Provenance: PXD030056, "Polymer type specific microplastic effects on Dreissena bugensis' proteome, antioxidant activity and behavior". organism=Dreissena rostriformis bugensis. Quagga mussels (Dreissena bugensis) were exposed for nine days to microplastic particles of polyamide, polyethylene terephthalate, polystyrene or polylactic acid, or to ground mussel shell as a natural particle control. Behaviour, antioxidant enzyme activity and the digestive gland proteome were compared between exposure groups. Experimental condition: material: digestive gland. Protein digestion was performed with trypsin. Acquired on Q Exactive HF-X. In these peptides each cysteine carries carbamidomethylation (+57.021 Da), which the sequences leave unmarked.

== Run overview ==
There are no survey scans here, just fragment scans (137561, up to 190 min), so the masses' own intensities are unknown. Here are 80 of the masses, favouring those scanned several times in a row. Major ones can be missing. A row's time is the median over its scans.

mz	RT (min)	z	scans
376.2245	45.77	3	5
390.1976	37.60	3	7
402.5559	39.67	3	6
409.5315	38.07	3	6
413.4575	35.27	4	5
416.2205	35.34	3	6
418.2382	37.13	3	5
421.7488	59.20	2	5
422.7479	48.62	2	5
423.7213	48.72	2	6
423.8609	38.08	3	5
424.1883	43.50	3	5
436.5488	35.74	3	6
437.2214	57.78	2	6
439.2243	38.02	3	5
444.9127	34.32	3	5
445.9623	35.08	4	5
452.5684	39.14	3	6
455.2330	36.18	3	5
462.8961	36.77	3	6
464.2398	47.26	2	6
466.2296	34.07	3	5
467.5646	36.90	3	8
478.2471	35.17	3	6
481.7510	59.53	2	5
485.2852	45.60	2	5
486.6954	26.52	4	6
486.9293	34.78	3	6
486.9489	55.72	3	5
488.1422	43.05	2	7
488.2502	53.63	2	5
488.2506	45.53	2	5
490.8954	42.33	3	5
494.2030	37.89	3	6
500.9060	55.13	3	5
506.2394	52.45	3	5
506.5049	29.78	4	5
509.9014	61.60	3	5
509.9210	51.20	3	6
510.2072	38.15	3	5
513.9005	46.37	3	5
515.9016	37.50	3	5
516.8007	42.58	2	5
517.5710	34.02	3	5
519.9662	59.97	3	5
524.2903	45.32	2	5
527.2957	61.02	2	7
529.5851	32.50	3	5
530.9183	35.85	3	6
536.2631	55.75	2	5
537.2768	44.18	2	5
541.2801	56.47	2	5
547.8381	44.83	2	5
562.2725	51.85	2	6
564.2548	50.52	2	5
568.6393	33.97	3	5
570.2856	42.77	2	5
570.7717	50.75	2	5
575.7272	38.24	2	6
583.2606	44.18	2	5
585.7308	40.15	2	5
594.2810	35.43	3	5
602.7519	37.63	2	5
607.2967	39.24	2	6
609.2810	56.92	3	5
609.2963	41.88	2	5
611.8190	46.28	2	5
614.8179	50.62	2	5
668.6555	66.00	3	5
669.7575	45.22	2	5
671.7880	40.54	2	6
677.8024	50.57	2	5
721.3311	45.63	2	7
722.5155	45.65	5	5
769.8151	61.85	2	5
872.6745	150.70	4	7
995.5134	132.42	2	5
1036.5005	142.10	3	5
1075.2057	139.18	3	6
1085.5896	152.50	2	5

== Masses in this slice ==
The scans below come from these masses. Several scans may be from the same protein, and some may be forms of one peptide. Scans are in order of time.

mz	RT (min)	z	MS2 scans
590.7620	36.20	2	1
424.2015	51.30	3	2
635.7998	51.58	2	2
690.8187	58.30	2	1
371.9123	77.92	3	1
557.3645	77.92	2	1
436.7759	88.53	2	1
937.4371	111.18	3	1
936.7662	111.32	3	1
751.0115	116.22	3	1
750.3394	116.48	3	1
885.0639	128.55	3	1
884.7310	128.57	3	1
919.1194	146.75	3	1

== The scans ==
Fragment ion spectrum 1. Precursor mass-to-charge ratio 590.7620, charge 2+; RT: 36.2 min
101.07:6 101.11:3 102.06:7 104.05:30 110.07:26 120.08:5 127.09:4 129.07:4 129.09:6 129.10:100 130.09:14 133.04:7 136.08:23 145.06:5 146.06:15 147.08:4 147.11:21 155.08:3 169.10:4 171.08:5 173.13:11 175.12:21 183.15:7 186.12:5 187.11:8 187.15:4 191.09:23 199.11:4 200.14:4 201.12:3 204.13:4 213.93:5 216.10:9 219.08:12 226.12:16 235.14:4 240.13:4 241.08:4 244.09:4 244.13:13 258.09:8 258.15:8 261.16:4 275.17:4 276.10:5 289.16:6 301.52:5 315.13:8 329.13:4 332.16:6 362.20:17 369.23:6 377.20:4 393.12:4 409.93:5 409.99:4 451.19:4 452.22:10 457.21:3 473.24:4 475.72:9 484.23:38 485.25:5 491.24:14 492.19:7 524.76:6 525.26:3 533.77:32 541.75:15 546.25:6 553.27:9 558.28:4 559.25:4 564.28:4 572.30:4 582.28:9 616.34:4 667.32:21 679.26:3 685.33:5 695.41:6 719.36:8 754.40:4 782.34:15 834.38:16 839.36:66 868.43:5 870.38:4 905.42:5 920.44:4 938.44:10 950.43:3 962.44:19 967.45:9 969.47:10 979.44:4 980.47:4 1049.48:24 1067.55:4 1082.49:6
Fragment annotation: 147.11 = y1; 275.17 = y2; 362.20 = y3; 491.24 = y4; 719.36 = y6; 834.38 = y7; 905.42 = y8; 962.44 = y9; 1049.48 = y10; 219.08 = b2; 276.10 = b3; 129.10 = y1-H2O; 130.09 = y1-NH3; 258.15 = y2-NH3; 473.24 = y4-H2O; 572.30 = y5-H2O; 258.09 = b3-H2O; 329.13 = b4-H2O; 191.09 = a2; 216.10 = internal-SGA; 244.09 = internal-GAD; 101.07 = immonium Q; 101.11 = immonium K; 102.06 = immonium E; 104.05 = immonium M
Peptide: MSGADEVESQK
Chance of being right: 99%
From: N-acetyl-D-glucosamine kinase (DPMN_166850, A0A9D4F3B6, Dreissena polymorpha)

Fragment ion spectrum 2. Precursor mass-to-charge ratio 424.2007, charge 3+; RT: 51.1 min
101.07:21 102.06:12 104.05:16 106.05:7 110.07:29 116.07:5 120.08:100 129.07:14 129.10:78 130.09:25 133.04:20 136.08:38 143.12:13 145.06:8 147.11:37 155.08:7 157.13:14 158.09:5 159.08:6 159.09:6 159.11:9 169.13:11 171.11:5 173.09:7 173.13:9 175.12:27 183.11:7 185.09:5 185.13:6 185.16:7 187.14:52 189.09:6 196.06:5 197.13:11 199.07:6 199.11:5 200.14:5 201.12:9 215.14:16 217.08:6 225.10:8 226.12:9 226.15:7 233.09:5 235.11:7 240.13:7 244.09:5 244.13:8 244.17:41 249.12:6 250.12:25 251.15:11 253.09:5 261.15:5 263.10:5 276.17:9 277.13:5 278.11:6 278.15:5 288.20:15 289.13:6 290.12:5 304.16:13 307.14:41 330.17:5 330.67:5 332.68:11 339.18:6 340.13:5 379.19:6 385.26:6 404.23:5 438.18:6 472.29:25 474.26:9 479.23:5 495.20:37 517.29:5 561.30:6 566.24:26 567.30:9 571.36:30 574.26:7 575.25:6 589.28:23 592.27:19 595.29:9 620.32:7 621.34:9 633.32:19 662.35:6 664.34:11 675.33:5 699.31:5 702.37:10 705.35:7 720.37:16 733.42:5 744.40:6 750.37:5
Fragment annotation: 147.11 = y1; 307.14 = y2; 438.18 = y3; 495.20 = y4; 566.24 = y5; 263.10 = b2; 592.27 = b5; 705.35 = b6; 129.10 = y1-H2O; 130.09 = y1-NH3; 289.13 = y2-H2O; 290.12 = y2-NH3; 574.26 = b5-H2O; 575.25 = b5-NH3; 235.11 = a2; 104.05 = immonium M; 120.08 = immonium F; 133.04 = immonium C(cam)
Peptide: FDKSNIAGMCK
Chance of being right: 99%
From: N-acetyl-D-glucosamine kinase (DPMN_166850, A0A9D4F3B6, Dreissena polymorpha)

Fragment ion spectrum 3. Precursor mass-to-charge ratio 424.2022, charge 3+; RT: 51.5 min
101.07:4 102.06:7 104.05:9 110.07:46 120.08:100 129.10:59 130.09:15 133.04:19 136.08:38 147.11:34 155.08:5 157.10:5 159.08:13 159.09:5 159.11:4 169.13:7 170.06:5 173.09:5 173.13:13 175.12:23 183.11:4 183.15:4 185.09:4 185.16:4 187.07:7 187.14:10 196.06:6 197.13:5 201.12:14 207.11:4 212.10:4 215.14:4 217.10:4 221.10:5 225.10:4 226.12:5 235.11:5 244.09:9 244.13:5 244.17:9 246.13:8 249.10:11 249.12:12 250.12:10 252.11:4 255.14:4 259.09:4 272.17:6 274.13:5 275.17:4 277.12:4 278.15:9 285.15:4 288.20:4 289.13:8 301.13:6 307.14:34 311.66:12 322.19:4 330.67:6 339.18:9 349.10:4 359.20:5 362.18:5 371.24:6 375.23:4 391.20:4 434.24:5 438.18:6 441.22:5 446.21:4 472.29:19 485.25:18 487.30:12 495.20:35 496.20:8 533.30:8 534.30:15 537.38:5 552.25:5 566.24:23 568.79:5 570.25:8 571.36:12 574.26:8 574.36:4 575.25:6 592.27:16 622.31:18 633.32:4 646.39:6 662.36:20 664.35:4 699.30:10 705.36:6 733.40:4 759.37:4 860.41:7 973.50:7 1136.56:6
The same precursor as scan 2 and at about the same time. The peaks in common include scan 2's b5, b6, y1, y2, y3, y4 and y5.
Fragment annotation: 147.11 = y1; 307.14 = y2; 438.18 = y3; 495.20 = y4; 566.24 = y5; 391.20 = b3; 592.27 = b5; 705.36 = b6; 129.10 = y1-H2O; 130.09 = y1-NH3; 289.13 = y2-H2O; 574.26 = b5-H2O; 759.37 = b7-NH3; 235.11 = a2; 349.10 = internal-GMC; 104.05 = immonium M; 120.08 = immonium F; 133.04 = immonium C(cam)
Peptide: FDKSNIAGMCK
Chance of being right: 99%
From: N-acetyl-D-glucosamine kinase (DPMN_166850, A0A9D4F3B6, Dreissena polymorpha)
Probably co-isolated: IPPNHYLTHHYFR/4 at m/z 424.47, with 175.12 = y1; 322.19 = y2; 485.25 = y3; 622.31 = y4; 860.41 = y6; 973.50 = y7; 1136.56 = y8

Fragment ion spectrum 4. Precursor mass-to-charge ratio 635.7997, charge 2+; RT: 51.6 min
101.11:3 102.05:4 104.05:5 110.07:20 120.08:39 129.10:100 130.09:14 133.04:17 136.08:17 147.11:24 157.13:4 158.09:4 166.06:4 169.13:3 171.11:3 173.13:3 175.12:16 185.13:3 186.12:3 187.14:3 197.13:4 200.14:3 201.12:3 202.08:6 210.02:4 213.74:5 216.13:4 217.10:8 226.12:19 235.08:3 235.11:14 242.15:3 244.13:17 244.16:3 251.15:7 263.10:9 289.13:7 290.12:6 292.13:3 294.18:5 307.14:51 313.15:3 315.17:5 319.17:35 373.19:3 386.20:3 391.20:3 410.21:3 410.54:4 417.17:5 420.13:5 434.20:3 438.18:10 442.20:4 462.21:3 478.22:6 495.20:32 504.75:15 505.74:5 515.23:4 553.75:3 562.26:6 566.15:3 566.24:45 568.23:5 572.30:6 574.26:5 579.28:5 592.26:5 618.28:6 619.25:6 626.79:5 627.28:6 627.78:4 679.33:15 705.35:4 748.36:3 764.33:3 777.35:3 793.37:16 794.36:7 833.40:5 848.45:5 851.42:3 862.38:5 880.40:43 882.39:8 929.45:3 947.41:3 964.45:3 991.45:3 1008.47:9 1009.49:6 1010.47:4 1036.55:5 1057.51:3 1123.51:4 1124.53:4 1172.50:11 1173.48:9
Same neutral mass as scan 3, at another charge and at about the same time. The peaks in common include that scan's b3, b5, b6, y1, y2, y3, y4 and y5.
Fragment annotation: 147.11 = y1; 307.14 = y2; 438.18 = y3; 495.20 = y4; 566.24 = y5; 679.33 = y6; 793.37 = y7; 880.40 = y8; 504.75 = y9^2; 1123.51 = y10; 562.26 = y10^2; 263.10 = b2; 391.20 = b3; 478.22 = b4; 592.26 = b5; 705.35 = b6; 833.40 = b8; 964.45 = b9; 129.10 = y1-H2O; 130.09 = y1-NH3; 289.13 = y2-H2O; 290.12 = y2-NH3; 862.38 = y8-H2O; 991.45 = y9-NH3; 373.19 = b3-H2O; 574.26 = b5-H2O; 553.75 = b10-H2O^2; 235.11 = a2; 626.79 = p-H2O^2; 627.28 = p-NH3^2; 157.13 = internal-IA-CO; 185.13 = internal-IA; 202.08 = internal-SN; 216.13 = internal-KS; 242.15 = internal-IAG; 244.13 = internal-DK; 315.17 = internal-SNI; 386.20 = internal-SNIA; 420.13 = internal-AGMC; 101.11 = immonium K; 104.05 = immonium M; 120.08 = immonium F; 133.04 = immonium C(cam)
Peptide: FDKSNIAGMCK
Chance of being right: 99%
From: N-acetyl-D-glucosamine kinase (DPMN_166850, A0A9D4F3B6, Dreissena polymorpha)

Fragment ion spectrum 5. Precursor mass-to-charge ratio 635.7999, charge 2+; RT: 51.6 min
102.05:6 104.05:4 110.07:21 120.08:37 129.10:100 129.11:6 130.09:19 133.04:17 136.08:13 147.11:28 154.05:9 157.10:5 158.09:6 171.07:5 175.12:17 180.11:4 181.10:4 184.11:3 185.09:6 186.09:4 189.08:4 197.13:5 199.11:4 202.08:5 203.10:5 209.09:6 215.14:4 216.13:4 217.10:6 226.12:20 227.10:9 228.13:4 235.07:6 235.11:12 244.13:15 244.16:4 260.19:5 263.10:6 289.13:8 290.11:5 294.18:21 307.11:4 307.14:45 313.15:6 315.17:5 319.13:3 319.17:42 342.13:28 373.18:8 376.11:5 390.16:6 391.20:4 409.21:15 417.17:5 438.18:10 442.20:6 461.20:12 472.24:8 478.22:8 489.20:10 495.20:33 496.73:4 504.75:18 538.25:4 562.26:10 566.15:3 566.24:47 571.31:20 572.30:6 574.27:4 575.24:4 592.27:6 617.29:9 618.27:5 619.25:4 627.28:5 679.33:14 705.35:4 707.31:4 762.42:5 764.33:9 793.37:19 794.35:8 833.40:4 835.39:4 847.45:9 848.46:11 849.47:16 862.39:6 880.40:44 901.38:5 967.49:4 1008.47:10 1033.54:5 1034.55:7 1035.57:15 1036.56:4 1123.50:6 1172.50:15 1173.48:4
Same precursor as scan 4 and at about the same time. The peaks in common include that scan's y4, y5, y6, y7, y8, y9^2, y10 and y10^2.
Fragment annotation: 147.11 = y1; 307.14 = y2; 438.18 = y3; 495.20 = y4; 566.24 = y5; 679.33 = y6; 793.37 = y7; 880.40 = y8; 504.75 = y9^2; 1123.50 = y10; 562.26 = y10^2; 263.10 = b2; 391.20 = b3; 478.22 = b4; 592.27 = b5; 705.35 = b6; 833.40 = b8; 129.10 = y1-H2O; 130.09 = y1-NH3; 289.13 = y2-H2O; 290.11 = y2-NH3; 862.39 = y8-H2O; 373.18 = b3-H2O; 461.20 = b4-NH3; 574.27 = b5-H2O; 575.24 = b5-NH3; 235.11 = a2; 627.28 = p-NH3^2; 315.17 = internal-SNI; 104.05 = immonium M; 120.08 = immonium F; 133.04 = immonium C(cam)
Peptide: FDKSNIAGMCK
Chance of being right: 99%
From: N-acetyl-D-glucosamine kinase (DPMN_166850, A0A9D4F3B6, Dreissena polymorpha)

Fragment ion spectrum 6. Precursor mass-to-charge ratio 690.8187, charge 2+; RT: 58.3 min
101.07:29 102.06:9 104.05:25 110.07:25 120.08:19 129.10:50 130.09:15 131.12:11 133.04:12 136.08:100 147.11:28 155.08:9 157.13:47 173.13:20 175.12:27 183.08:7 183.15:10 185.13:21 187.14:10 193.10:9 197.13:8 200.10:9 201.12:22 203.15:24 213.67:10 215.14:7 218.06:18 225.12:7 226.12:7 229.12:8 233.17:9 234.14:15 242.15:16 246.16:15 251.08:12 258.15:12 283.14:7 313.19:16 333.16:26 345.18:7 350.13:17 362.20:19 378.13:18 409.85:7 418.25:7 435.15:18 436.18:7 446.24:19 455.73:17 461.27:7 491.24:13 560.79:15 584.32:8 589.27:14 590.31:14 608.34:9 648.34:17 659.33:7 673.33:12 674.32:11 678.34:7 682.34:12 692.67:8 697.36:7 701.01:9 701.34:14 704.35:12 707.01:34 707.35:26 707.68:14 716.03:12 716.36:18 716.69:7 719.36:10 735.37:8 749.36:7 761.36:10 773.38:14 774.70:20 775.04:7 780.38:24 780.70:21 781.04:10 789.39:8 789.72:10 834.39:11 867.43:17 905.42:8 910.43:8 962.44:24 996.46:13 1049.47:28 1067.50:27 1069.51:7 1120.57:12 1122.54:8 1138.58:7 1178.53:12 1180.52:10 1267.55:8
Compared with scan 1, this peptide measures about 200.11 Da heavier. Shared peaks include scan 1's y1, y3, y4, y6, y7, y8, y9 and y10.
Fragment annotation: 147.11 = y1; 362.20 = y3; 491.24 = y4; 590.31 = y5; 719.36 = y6; 834.39 = y7; 905.42 = y8; 962.44 = y9; 1049.47 = y10; 1180.52 = y11; 1267.55 = y12; 201.12 = b2; 129.10 = y1-H2O; 130.09 = y1-NH3; 258.15 = y2-NH3; 345.18 = y3-NH3; 701.34 = y6-H2O; 173.13 = a2; 101.07 = immonium Q; 102.06 = immonium E; 104.05 = immonium M
Peptide: LSMSGADEVESQK
Chance of being right: 99%
From: N-acetyl-D-glucosamine kinase (DPMN_166850, A0A9D4F3B6, Dreissena polymorpha)

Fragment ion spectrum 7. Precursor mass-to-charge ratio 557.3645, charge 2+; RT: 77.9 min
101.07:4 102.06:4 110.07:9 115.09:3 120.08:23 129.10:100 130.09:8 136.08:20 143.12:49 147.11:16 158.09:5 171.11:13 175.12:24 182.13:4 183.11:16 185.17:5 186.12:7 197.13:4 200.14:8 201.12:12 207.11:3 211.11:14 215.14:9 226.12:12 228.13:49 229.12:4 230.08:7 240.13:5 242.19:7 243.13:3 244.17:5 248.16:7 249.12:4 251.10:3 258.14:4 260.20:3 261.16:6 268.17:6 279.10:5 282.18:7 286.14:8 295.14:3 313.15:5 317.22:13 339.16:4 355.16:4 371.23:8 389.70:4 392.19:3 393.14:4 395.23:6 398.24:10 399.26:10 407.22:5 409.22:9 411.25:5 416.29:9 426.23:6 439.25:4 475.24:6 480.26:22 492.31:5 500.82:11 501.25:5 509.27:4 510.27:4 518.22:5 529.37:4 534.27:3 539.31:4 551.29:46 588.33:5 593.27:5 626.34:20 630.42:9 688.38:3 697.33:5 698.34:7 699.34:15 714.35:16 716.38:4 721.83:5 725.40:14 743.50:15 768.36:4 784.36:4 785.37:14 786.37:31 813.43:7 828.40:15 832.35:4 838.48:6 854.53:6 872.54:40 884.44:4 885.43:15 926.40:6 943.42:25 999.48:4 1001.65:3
Fragment annotation: 147.11 = y1; 260.20 = y2; 317.22 = y3; 416.29 = y4; 529.37 = y5; 630.42 = y6; 743.50 = y7; 872.54 = y8; 500.82 = y9^2; 242.19 = b2; 371.23 = b3; 399.26 = b7^2; 854.53 = b8; 129.10 = y1-H2O; 130.09 = y1-NH3; 492.31 = y9-NH3^2; 102.06 = immonium E
Peptide: IKELTLVGLK
Chance of being right: 99%
From: N-acetyl-D-glucosamine kinase (DPMN_166850, A0A9D4F3B6, Dreissena polymorpha)

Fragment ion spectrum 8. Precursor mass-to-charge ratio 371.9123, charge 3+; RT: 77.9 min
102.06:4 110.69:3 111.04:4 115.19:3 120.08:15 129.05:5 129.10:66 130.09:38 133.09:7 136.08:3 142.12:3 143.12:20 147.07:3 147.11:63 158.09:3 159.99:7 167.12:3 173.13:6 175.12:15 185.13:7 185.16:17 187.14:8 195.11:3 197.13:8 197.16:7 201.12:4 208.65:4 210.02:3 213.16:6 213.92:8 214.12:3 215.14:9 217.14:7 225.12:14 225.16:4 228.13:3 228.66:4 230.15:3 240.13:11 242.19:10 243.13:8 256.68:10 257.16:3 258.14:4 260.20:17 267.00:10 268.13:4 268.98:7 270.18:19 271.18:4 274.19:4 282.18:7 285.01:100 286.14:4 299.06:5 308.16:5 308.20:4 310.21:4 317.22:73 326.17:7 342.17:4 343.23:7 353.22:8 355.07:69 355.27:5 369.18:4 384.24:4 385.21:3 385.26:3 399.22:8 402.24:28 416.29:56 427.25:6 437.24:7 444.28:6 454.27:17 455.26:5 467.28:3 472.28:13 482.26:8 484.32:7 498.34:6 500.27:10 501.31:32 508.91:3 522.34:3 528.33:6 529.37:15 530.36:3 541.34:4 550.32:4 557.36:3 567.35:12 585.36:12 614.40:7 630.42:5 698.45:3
Same neutral mass as scan 7, at another charge and at about the same time. The peaks in common include that scan's b2, y1, y2, y3, y4, y5 and y6.
Fragment annotation: 147.11 = y1; 260.20 = y2; 317.22 = y3; 416.29 = y4; 208.65 = y4^2; 529.37 = y5; 630.42 = y6; 242.19 = b2; 484.32 = b4; 585.36 = b5; 698.45 = b6; 129.10 = y1-H2O; 130.09 = y1-NH3; 256.68 = y5-NH3^2; 225.16 = b2-NH3; 353.22 = b3-H2O; 467.28 = b4-NH3; 567.35 = b5-H2O; 343.23 = a3; 557.36 = p^2; 270.18 = internal-LVG; 472.28 = internal-KELT; 102.06 = immonium E
Peptide: IKELTLVGLK
Chance of being right: 99%
From: N-acetyl-D-glucosamine kinase (DPMN_166850, A0A9D4F3B6, Dreissena polymorpha)

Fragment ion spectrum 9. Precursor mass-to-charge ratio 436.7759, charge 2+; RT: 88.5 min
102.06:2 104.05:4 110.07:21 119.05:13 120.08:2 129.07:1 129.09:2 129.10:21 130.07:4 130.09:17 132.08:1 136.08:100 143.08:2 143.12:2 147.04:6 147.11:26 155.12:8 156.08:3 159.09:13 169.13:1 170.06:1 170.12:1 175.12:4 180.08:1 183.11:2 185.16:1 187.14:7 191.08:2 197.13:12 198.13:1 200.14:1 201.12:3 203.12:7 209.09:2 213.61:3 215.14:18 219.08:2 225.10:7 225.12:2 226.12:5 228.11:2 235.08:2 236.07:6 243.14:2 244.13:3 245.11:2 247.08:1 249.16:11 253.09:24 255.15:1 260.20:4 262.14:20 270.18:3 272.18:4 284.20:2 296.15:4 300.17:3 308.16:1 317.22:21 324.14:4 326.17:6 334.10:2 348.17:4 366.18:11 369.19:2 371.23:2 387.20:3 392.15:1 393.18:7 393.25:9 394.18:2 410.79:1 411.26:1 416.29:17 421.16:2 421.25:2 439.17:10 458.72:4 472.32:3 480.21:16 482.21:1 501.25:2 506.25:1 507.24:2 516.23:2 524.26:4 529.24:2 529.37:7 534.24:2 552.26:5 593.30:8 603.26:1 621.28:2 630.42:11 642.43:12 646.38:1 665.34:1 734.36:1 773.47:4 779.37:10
Compared with scan 7, the neutral mass is about 241.18 Da lighter. The peaks in common include scan 7's y1, y2, y3, y4, y5 and y6.
Fragment annotation: 147.11 = y1; 260.20 = y2; 317.22 = y3; 416.29 = y4; 529.37 = y5; 630.42 = y6; 243.14 = b2; 129.10 = y1-H2O; 130.09 = y1-NH3; 225.12 = b2-H2O; 326.17 = b3-H2O; 102.06 = a1; 215.14 = a2; 270.18 = internal-LVG; 371.23 = internal-TLVG
Peptide: ELTLVGLK
Chance of being right: 95%
From: N-acetyl-D-glucosamine kinase (DPMN_166850, A0A9D4F3B6, Dreissena polymorpha)

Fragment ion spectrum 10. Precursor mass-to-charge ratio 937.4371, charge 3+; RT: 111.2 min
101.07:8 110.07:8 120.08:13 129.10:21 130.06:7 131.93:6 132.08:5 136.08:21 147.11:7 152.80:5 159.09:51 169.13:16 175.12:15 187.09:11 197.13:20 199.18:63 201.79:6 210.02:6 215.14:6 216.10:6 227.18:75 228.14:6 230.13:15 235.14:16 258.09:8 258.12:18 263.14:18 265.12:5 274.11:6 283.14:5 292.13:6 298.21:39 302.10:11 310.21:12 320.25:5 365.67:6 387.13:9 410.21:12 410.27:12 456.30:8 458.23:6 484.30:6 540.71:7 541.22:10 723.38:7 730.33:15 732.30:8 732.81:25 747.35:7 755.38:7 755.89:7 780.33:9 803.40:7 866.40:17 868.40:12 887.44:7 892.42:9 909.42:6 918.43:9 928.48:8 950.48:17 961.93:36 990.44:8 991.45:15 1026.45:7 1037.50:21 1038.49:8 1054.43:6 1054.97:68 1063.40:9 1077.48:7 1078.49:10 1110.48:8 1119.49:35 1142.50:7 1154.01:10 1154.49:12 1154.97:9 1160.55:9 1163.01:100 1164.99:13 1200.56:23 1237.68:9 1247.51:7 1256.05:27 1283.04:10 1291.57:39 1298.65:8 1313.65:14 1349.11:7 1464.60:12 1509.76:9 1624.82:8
Fragment annotation: 175.12 = y1; 780.33 = y5; 540.71 = y8^2; 918.43 = y14^2; 961.93 = y15^2; 1026.45 = y16^2; 1054.97 = y17^2; 1119.49 = y18^2; 1163.01 = y19^2; 1256.05 = y20^2; 1291.57 = y21^2; 227.18 = b2; 298.21 = b3; 484.30 = b4; 1063.40 = y8-NH3; 909.42 = y14-H2O^2; 1110.48 = y18-H2O^2; 1154.01 = y19-H2O^2; 1154.49 = y19-NH3^2; 1247.51 = y20-NH3^2; 1283.04 = y21-NH3^2; 199.18 = a2; 456.30 = a4; 216.10 = internal-TN; 230.13 = internal-AW-CO; 258.12 = internal-AW; 101.07 = immonium Q; 159.09 = immonium W; 541.22 = y8^2 M+1
Peptide: ILAWSEGESTNQWLIGQDECCRR selected as M+2
Chance of being right: 99%
From: N-acetyl-D-glucosamine kinase (DPMN_166850, A0A9D4F3B6, Dreissena polymorpha)

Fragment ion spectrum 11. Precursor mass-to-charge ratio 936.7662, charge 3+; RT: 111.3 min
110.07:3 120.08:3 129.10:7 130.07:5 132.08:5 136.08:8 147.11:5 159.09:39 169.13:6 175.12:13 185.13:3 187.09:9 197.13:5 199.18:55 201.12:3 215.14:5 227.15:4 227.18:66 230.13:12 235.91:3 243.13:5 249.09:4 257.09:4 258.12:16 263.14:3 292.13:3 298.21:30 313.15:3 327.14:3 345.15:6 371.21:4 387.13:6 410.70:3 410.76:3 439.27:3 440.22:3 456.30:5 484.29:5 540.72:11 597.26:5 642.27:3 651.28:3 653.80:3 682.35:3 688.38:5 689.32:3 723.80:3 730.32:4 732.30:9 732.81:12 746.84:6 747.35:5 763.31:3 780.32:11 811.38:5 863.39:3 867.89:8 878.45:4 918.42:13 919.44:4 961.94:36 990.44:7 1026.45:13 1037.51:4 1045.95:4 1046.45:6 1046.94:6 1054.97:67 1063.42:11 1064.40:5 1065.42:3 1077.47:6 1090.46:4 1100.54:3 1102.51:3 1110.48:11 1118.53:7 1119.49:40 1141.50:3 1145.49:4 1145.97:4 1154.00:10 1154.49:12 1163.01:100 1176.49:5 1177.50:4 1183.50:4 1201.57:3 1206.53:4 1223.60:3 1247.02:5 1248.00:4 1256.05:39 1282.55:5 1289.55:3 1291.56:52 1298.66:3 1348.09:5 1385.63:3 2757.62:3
Fragment annotation: 175.12 = y1; 651.28 = y4; 780.32 = y5; 540.72 = y8^2; 597.26 = y9^2; 653.80 = y10^2; 746.84 = y11^2; 867.89 = y13^2; 918.42 = y14^2; 961.94 = y15^2; 1026.45 = y16^2; 1054.97 = y17^2; 1119.49 = y18^2; 1163.01 = y19^2; 1256.05 = y20^2; 1291.56 = y21^2; 1348.09 = y22^2; 227.18 = b2; 298.21 = b3; 484.29 = b4; 763.31 = y5-NH3; 1063.42 = y8-NH3; 1176.49 = y9-NH3; 1289.55 = y10-NH3; 1045.95 = y17-H2O^2; 1046.45 = y17-NH3^2; 1110.48 = y18-H2O^2; 1154.00 = y19-H2O^2; 1154.49 = y19-NH3^2; 1247.02 = y20-H2O^2; 1282.55 = y21-H2O^2; 682.35 = b6-H2O; 199.18 = a2; 456.30 = a4; 185.13 = internal-LA; 230.13 = internal-AW-CO; 258.12 = internal-AW; 345.15 = internal-AWS; 371.21 = internal-LAW; 159.09 = immonium W
Peptide: ILAWSEGESTNQWLIGQDECCRR
Chance of being right: 99%
From: N-acetyl-D-glucosamine kinase (DPMN_166850, A0A9D4F3B6, Dreissena polymorpha)

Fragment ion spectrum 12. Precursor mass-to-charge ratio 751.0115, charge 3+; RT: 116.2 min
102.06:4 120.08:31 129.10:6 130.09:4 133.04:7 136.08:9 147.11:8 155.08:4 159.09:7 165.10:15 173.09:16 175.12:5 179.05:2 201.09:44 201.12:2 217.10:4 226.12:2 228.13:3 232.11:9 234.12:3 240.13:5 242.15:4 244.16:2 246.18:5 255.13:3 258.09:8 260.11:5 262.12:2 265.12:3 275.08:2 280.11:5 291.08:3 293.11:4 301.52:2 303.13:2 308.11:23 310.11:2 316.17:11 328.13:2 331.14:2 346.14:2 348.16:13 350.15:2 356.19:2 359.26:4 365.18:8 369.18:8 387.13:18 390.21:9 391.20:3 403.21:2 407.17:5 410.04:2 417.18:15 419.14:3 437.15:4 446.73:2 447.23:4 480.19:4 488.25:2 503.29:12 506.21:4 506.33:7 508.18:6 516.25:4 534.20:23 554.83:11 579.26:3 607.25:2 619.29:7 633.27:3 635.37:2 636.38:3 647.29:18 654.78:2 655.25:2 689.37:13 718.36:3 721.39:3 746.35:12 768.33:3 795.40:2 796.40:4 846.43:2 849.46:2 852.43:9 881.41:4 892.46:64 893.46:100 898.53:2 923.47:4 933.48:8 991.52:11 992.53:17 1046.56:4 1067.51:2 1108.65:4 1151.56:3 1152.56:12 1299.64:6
Fragment annotation: 175.12 = y1; 390.21 = y3; 503.29 = y4; 689.37 = y5; 852.43 = y6; 923.47 = y7; 1067.51 = y9; 275.08 = b3; 655.25 = b6; 328.13 = b6^2; 768.33 = b7; 881.41 = b8; 647.29 = y11-H2O^2; 654.78 = b13-H2O^2; 133.04 = a1; 102.06 = immonium E; 136.08 = immonium Y; 159.09 = immonium W
Peptide: CGGWGHLLGDEGSAYWISQR selected as M+2
Chance of being right: 90%
From: N-acetyl-D-glucosamine kinase (DPMN_166850, A0A9D4F3B6, Dreissena polymorpha)

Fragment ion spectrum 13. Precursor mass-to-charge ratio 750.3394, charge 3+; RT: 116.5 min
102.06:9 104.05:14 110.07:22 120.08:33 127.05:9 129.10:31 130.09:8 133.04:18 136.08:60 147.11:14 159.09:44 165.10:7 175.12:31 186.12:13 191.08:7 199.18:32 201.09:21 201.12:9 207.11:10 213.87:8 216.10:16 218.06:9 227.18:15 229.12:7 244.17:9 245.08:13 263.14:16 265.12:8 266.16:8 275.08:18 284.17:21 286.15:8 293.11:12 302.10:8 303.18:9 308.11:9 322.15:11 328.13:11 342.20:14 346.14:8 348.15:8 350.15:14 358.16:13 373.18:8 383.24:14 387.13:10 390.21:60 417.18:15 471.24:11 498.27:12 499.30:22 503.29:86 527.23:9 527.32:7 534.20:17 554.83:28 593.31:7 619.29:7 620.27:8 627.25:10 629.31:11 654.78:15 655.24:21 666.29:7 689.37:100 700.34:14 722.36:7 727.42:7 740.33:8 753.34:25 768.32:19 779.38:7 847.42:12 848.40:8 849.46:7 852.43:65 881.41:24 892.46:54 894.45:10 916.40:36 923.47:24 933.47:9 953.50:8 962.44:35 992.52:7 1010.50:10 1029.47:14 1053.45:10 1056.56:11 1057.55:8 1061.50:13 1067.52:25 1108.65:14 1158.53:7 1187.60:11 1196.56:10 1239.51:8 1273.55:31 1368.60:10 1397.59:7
Fragment annotation: 175.12 = y1; 303.18 = y2; 390.21 = y3; 503.29 = y4; 689.37 = y5; 852.43 = y6; 923.47 = y7; 1010.50 = y8; 1067.52 = y9; 1196.56 = y10; 1368.60 = y12; 218.06 = b2; 275.08 = b3; 655.24 = b6; 328.13 = b6^2; 768.32 = b7; 881.41 = b8; 1053.45 = b10; 527.23 = b10^2; 1239.51 = b12; 620.27 = b12^2; 1397.59 = b14; 286.15 = y2-NH3; 373.18 = y3-NH3; 654.78 = b13-H2O^2; 133.04 = a1; 627.25 = a6; 740.33 = a7; 199.18 = internal-LL-CO; 201.12 = internal-IS; 216.10 = internal-SQ; 227.18 = internal-LL; 245.08 = internal-DE; 302.10 = internal-GDE; 322.15 = internal-YW-CO; 350.15 = internal-YW; 102.06 = immonium E; 110.07 = immonium H; 136.08 = immonium Y; 159.09 = immonium W
Peptide: CGGWGHLLGDEGSAYWISQR
Chance of being right: 90%
From: N-acetyl-D-glucosamine kinase (DPMN_166850, A0A9D4F3B6, Dreissena polymorpha)
Probably co-isolated: GKLDLLSNTNMVDFAMDVHK/3 at m/z 750.04, with 147.11 = y1; 186.12 = b2; 284.17 = y2; 383.24 = y3; 498.27 = y4; 527.32 = b5; 629.31 = y5; 700.34 = y6; 962.44 = y8; 1056.56 = b10; 1187.60 = b11

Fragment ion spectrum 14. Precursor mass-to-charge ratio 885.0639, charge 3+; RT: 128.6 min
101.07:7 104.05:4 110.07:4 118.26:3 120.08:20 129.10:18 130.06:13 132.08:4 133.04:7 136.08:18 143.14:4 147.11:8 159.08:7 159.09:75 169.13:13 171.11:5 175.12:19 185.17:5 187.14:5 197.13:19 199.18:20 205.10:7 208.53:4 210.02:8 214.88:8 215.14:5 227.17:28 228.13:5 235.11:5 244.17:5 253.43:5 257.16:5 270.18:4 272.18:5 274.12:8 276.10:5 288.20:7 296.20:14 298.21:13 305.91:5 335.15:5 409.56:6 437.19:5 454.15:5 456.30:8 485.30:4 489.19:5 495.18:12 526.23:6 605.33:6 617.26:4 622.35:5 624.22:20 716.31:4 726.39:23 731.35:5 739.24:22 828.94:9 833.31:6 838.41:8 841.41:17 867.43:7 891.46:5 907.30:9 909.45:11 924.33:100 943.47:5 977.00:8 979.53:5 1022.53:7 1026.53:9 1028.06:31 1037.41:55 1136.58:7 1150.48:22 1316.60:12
Fragment annotation: 175.12 = y1; 335.15 = y2; 495.18 = y3; 624.22 = y4; 739.24 = y5; 924.33 = y7; 1037.41 = y8; 1150.48 = y9; 227.17 = b2; 298.21 = b3; 1316.60 = b12; 907.30 = y7-NH3; 454.15 = y7-NH3^2; 199.18 = a2; 171.11 = internal-IG; 101.07 = immonium Q; 133.04 = immonium C(cam); 159.09 = immonium W
Peptide: ILAWSEGESTNQWLIGQDECCR selected as M+1
Chance of being right: 95%
From: N-acetyl-D-glucosamine kinase (DPMN_166850, A0A9D4F3B6, Dreissena polymorpha)

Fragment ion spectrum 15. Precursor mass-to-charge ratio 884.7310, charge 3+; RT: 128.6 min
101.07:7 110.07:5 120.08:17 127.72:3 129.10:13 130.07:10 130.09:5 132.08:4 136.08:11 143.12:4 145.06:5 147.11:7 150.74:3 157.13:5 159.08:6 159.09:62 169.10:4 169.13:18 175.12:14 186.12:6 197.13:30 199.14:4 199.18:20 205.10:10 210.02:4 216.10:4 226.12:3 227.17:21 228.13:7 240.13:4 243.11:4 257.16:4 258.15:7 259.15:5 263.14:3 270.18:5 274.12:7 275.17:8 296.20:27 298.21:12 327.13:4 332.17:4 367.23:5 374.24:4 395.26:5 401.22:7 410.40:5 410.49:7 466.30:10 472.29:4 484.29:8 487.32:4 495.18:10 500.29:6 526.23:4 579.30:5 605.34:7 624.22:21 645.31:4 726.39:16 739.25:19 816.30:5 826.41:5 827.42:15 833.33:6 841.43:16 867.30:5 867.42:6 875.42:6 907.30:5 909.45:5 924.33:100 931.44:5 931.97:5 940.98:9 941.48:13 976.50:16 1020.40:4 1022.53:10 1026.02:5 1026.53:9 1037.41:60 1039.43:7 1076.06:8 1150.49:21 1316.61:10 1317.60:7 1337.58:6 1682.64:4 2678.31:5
Relative to scan 11, this peptide measures about 156.11 Da lighter. The peaks in common include that scan's b2, b3, b4 and y1. Moved by the same mass: scan 11's y4 to 495.18 (y3 here), y5 to 624.22 (y4 here).
Fragment annotation: 175.12 = y1; 495.18 = y3; 624.22 = y4; 739.25 = y5; 867.30 = y6; 924.33 = y7; 1037.41 = y8; 1150.49 = y9; 227.17 = b2; 298.21 = b3; 484.29 = b4; 1316.61 = b12; 907.30 = y7-NH3; 1020.40 = y8-NH3; 199.18 = a2; 216.10 = internal-TN; 243.11 = internal-NQ; 101.07 = immonium Q; 159.09 = immonium W
Peptide: ILAWSEGESTNQWLIGQDECCR
Chance of being right: 99%
From: N-acetyl-D-glucosamine kinase (DPMN_166850, A0A9D4F3B6, Dreissena polymorpha)

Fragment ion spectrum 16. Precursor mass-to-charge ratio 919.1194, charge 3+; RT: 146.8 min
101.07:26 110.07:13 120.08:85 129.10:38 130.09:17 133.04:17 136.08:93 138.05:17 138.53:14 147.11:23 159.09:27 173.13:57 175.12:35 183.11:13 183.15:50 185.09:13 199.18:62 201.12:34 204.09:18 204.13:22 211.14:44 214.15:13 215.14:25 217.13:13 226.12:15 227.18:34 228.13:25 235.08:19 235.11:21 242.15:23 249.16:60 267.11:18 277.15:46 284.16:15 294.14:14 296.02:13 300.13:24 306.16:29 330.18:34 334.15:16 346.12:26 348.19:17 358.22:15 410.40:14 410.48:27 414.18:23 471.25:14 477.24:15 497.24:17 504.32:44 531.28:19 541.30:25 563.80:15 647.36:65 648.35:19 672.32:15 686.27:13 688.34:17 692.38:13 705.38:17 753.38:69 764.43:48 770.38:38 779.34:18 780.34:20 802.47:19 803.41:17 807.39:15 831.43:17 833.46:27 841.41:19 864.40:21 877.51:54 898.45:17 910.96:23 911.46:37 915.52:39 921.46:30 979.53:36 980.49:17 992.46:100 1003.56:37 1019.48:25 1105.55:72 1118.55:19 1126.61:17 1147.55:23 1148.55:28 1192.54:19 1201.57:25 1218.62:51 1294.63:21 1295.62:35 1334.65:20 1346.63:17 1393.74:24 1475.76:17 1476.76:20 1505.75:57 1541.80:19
Fragment annotation: none
Peptide: none found

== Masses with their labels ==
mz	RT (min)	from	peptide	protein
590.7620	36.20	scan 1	MSGADEVESQK	N-acetyl-D-glucosamine kinase (A0A9D4F3B6)
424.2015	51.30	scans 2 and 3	FDKSNIAGMCK	N-acetyl-D-glucosamine kinase (A0A9D4F3B6)
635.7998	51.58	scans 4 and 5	FDKSNIAGMCK	N-acetyl-D-glucosamine kinase (A0A9D4F3B6)
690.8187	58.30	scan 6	LSMSGADEVESQK	N-acetyl-D-glucosamine kinase (A0A9D4F3B6)
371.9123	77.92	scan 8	IKELTLVGLK	N-acetyl-D-glucosamine kinase (A0A9D4F3B6)
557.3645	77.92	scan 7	IKELTLVGLK	N-acetyl-D-glucosamine kinase (A0A9D4F3B6)
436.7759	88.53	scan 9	ELTLVGLK	N-acetyl-D-glucosamine kinase (A0A9D4F3B6)
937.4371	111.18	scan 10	ILAWSEGESTNQWLIGQDECCRR selected as M+2	N-acetyl-D-glucosamine kinase (A0A9D4F3B6)
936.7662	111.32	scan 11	ILAWSEGESTNQWLIGQDECCRR	N-acetyl-D-glucosamine kinase (A0A9D4F3B6)
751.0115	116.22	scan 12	CGGWGHLLGDEGSAYWISQR selected as M+2	N-acetyl-D-glucosamine kinase (A0A9D4F3B6)
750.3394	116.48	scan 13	CGGWGHLLGDEGSAYWISQR	N-acetyl-D-glucosamine kinase (A0A9D4F3B6)
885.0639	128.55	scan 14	ILAWSEGESTNQWLIGQDECCR selected as M+1	N-acetyl-D-glucosamine kinase (A0A9D4F3B6)
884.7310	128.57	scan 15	ILAWSEGESTNQWLIGQDECCR	N-acetyl-D-glucosamine kinase (A0A9D4F3B6)
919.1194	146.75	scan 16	no label	-

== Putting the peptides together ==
- Scans 1, 2, 3, 4, 5, 6, 7, 8, 9, 10, 11, 12, 13, 14 and 15: 8 peptides of N-acetyl-D-glucosamine kinase (DPMN_166850, A0A9D4F3B6, Dreissena polymorpha). These scans cover residues 28-50, 75-87, 145-164, 214-224 and 303-312 of its 347 residues.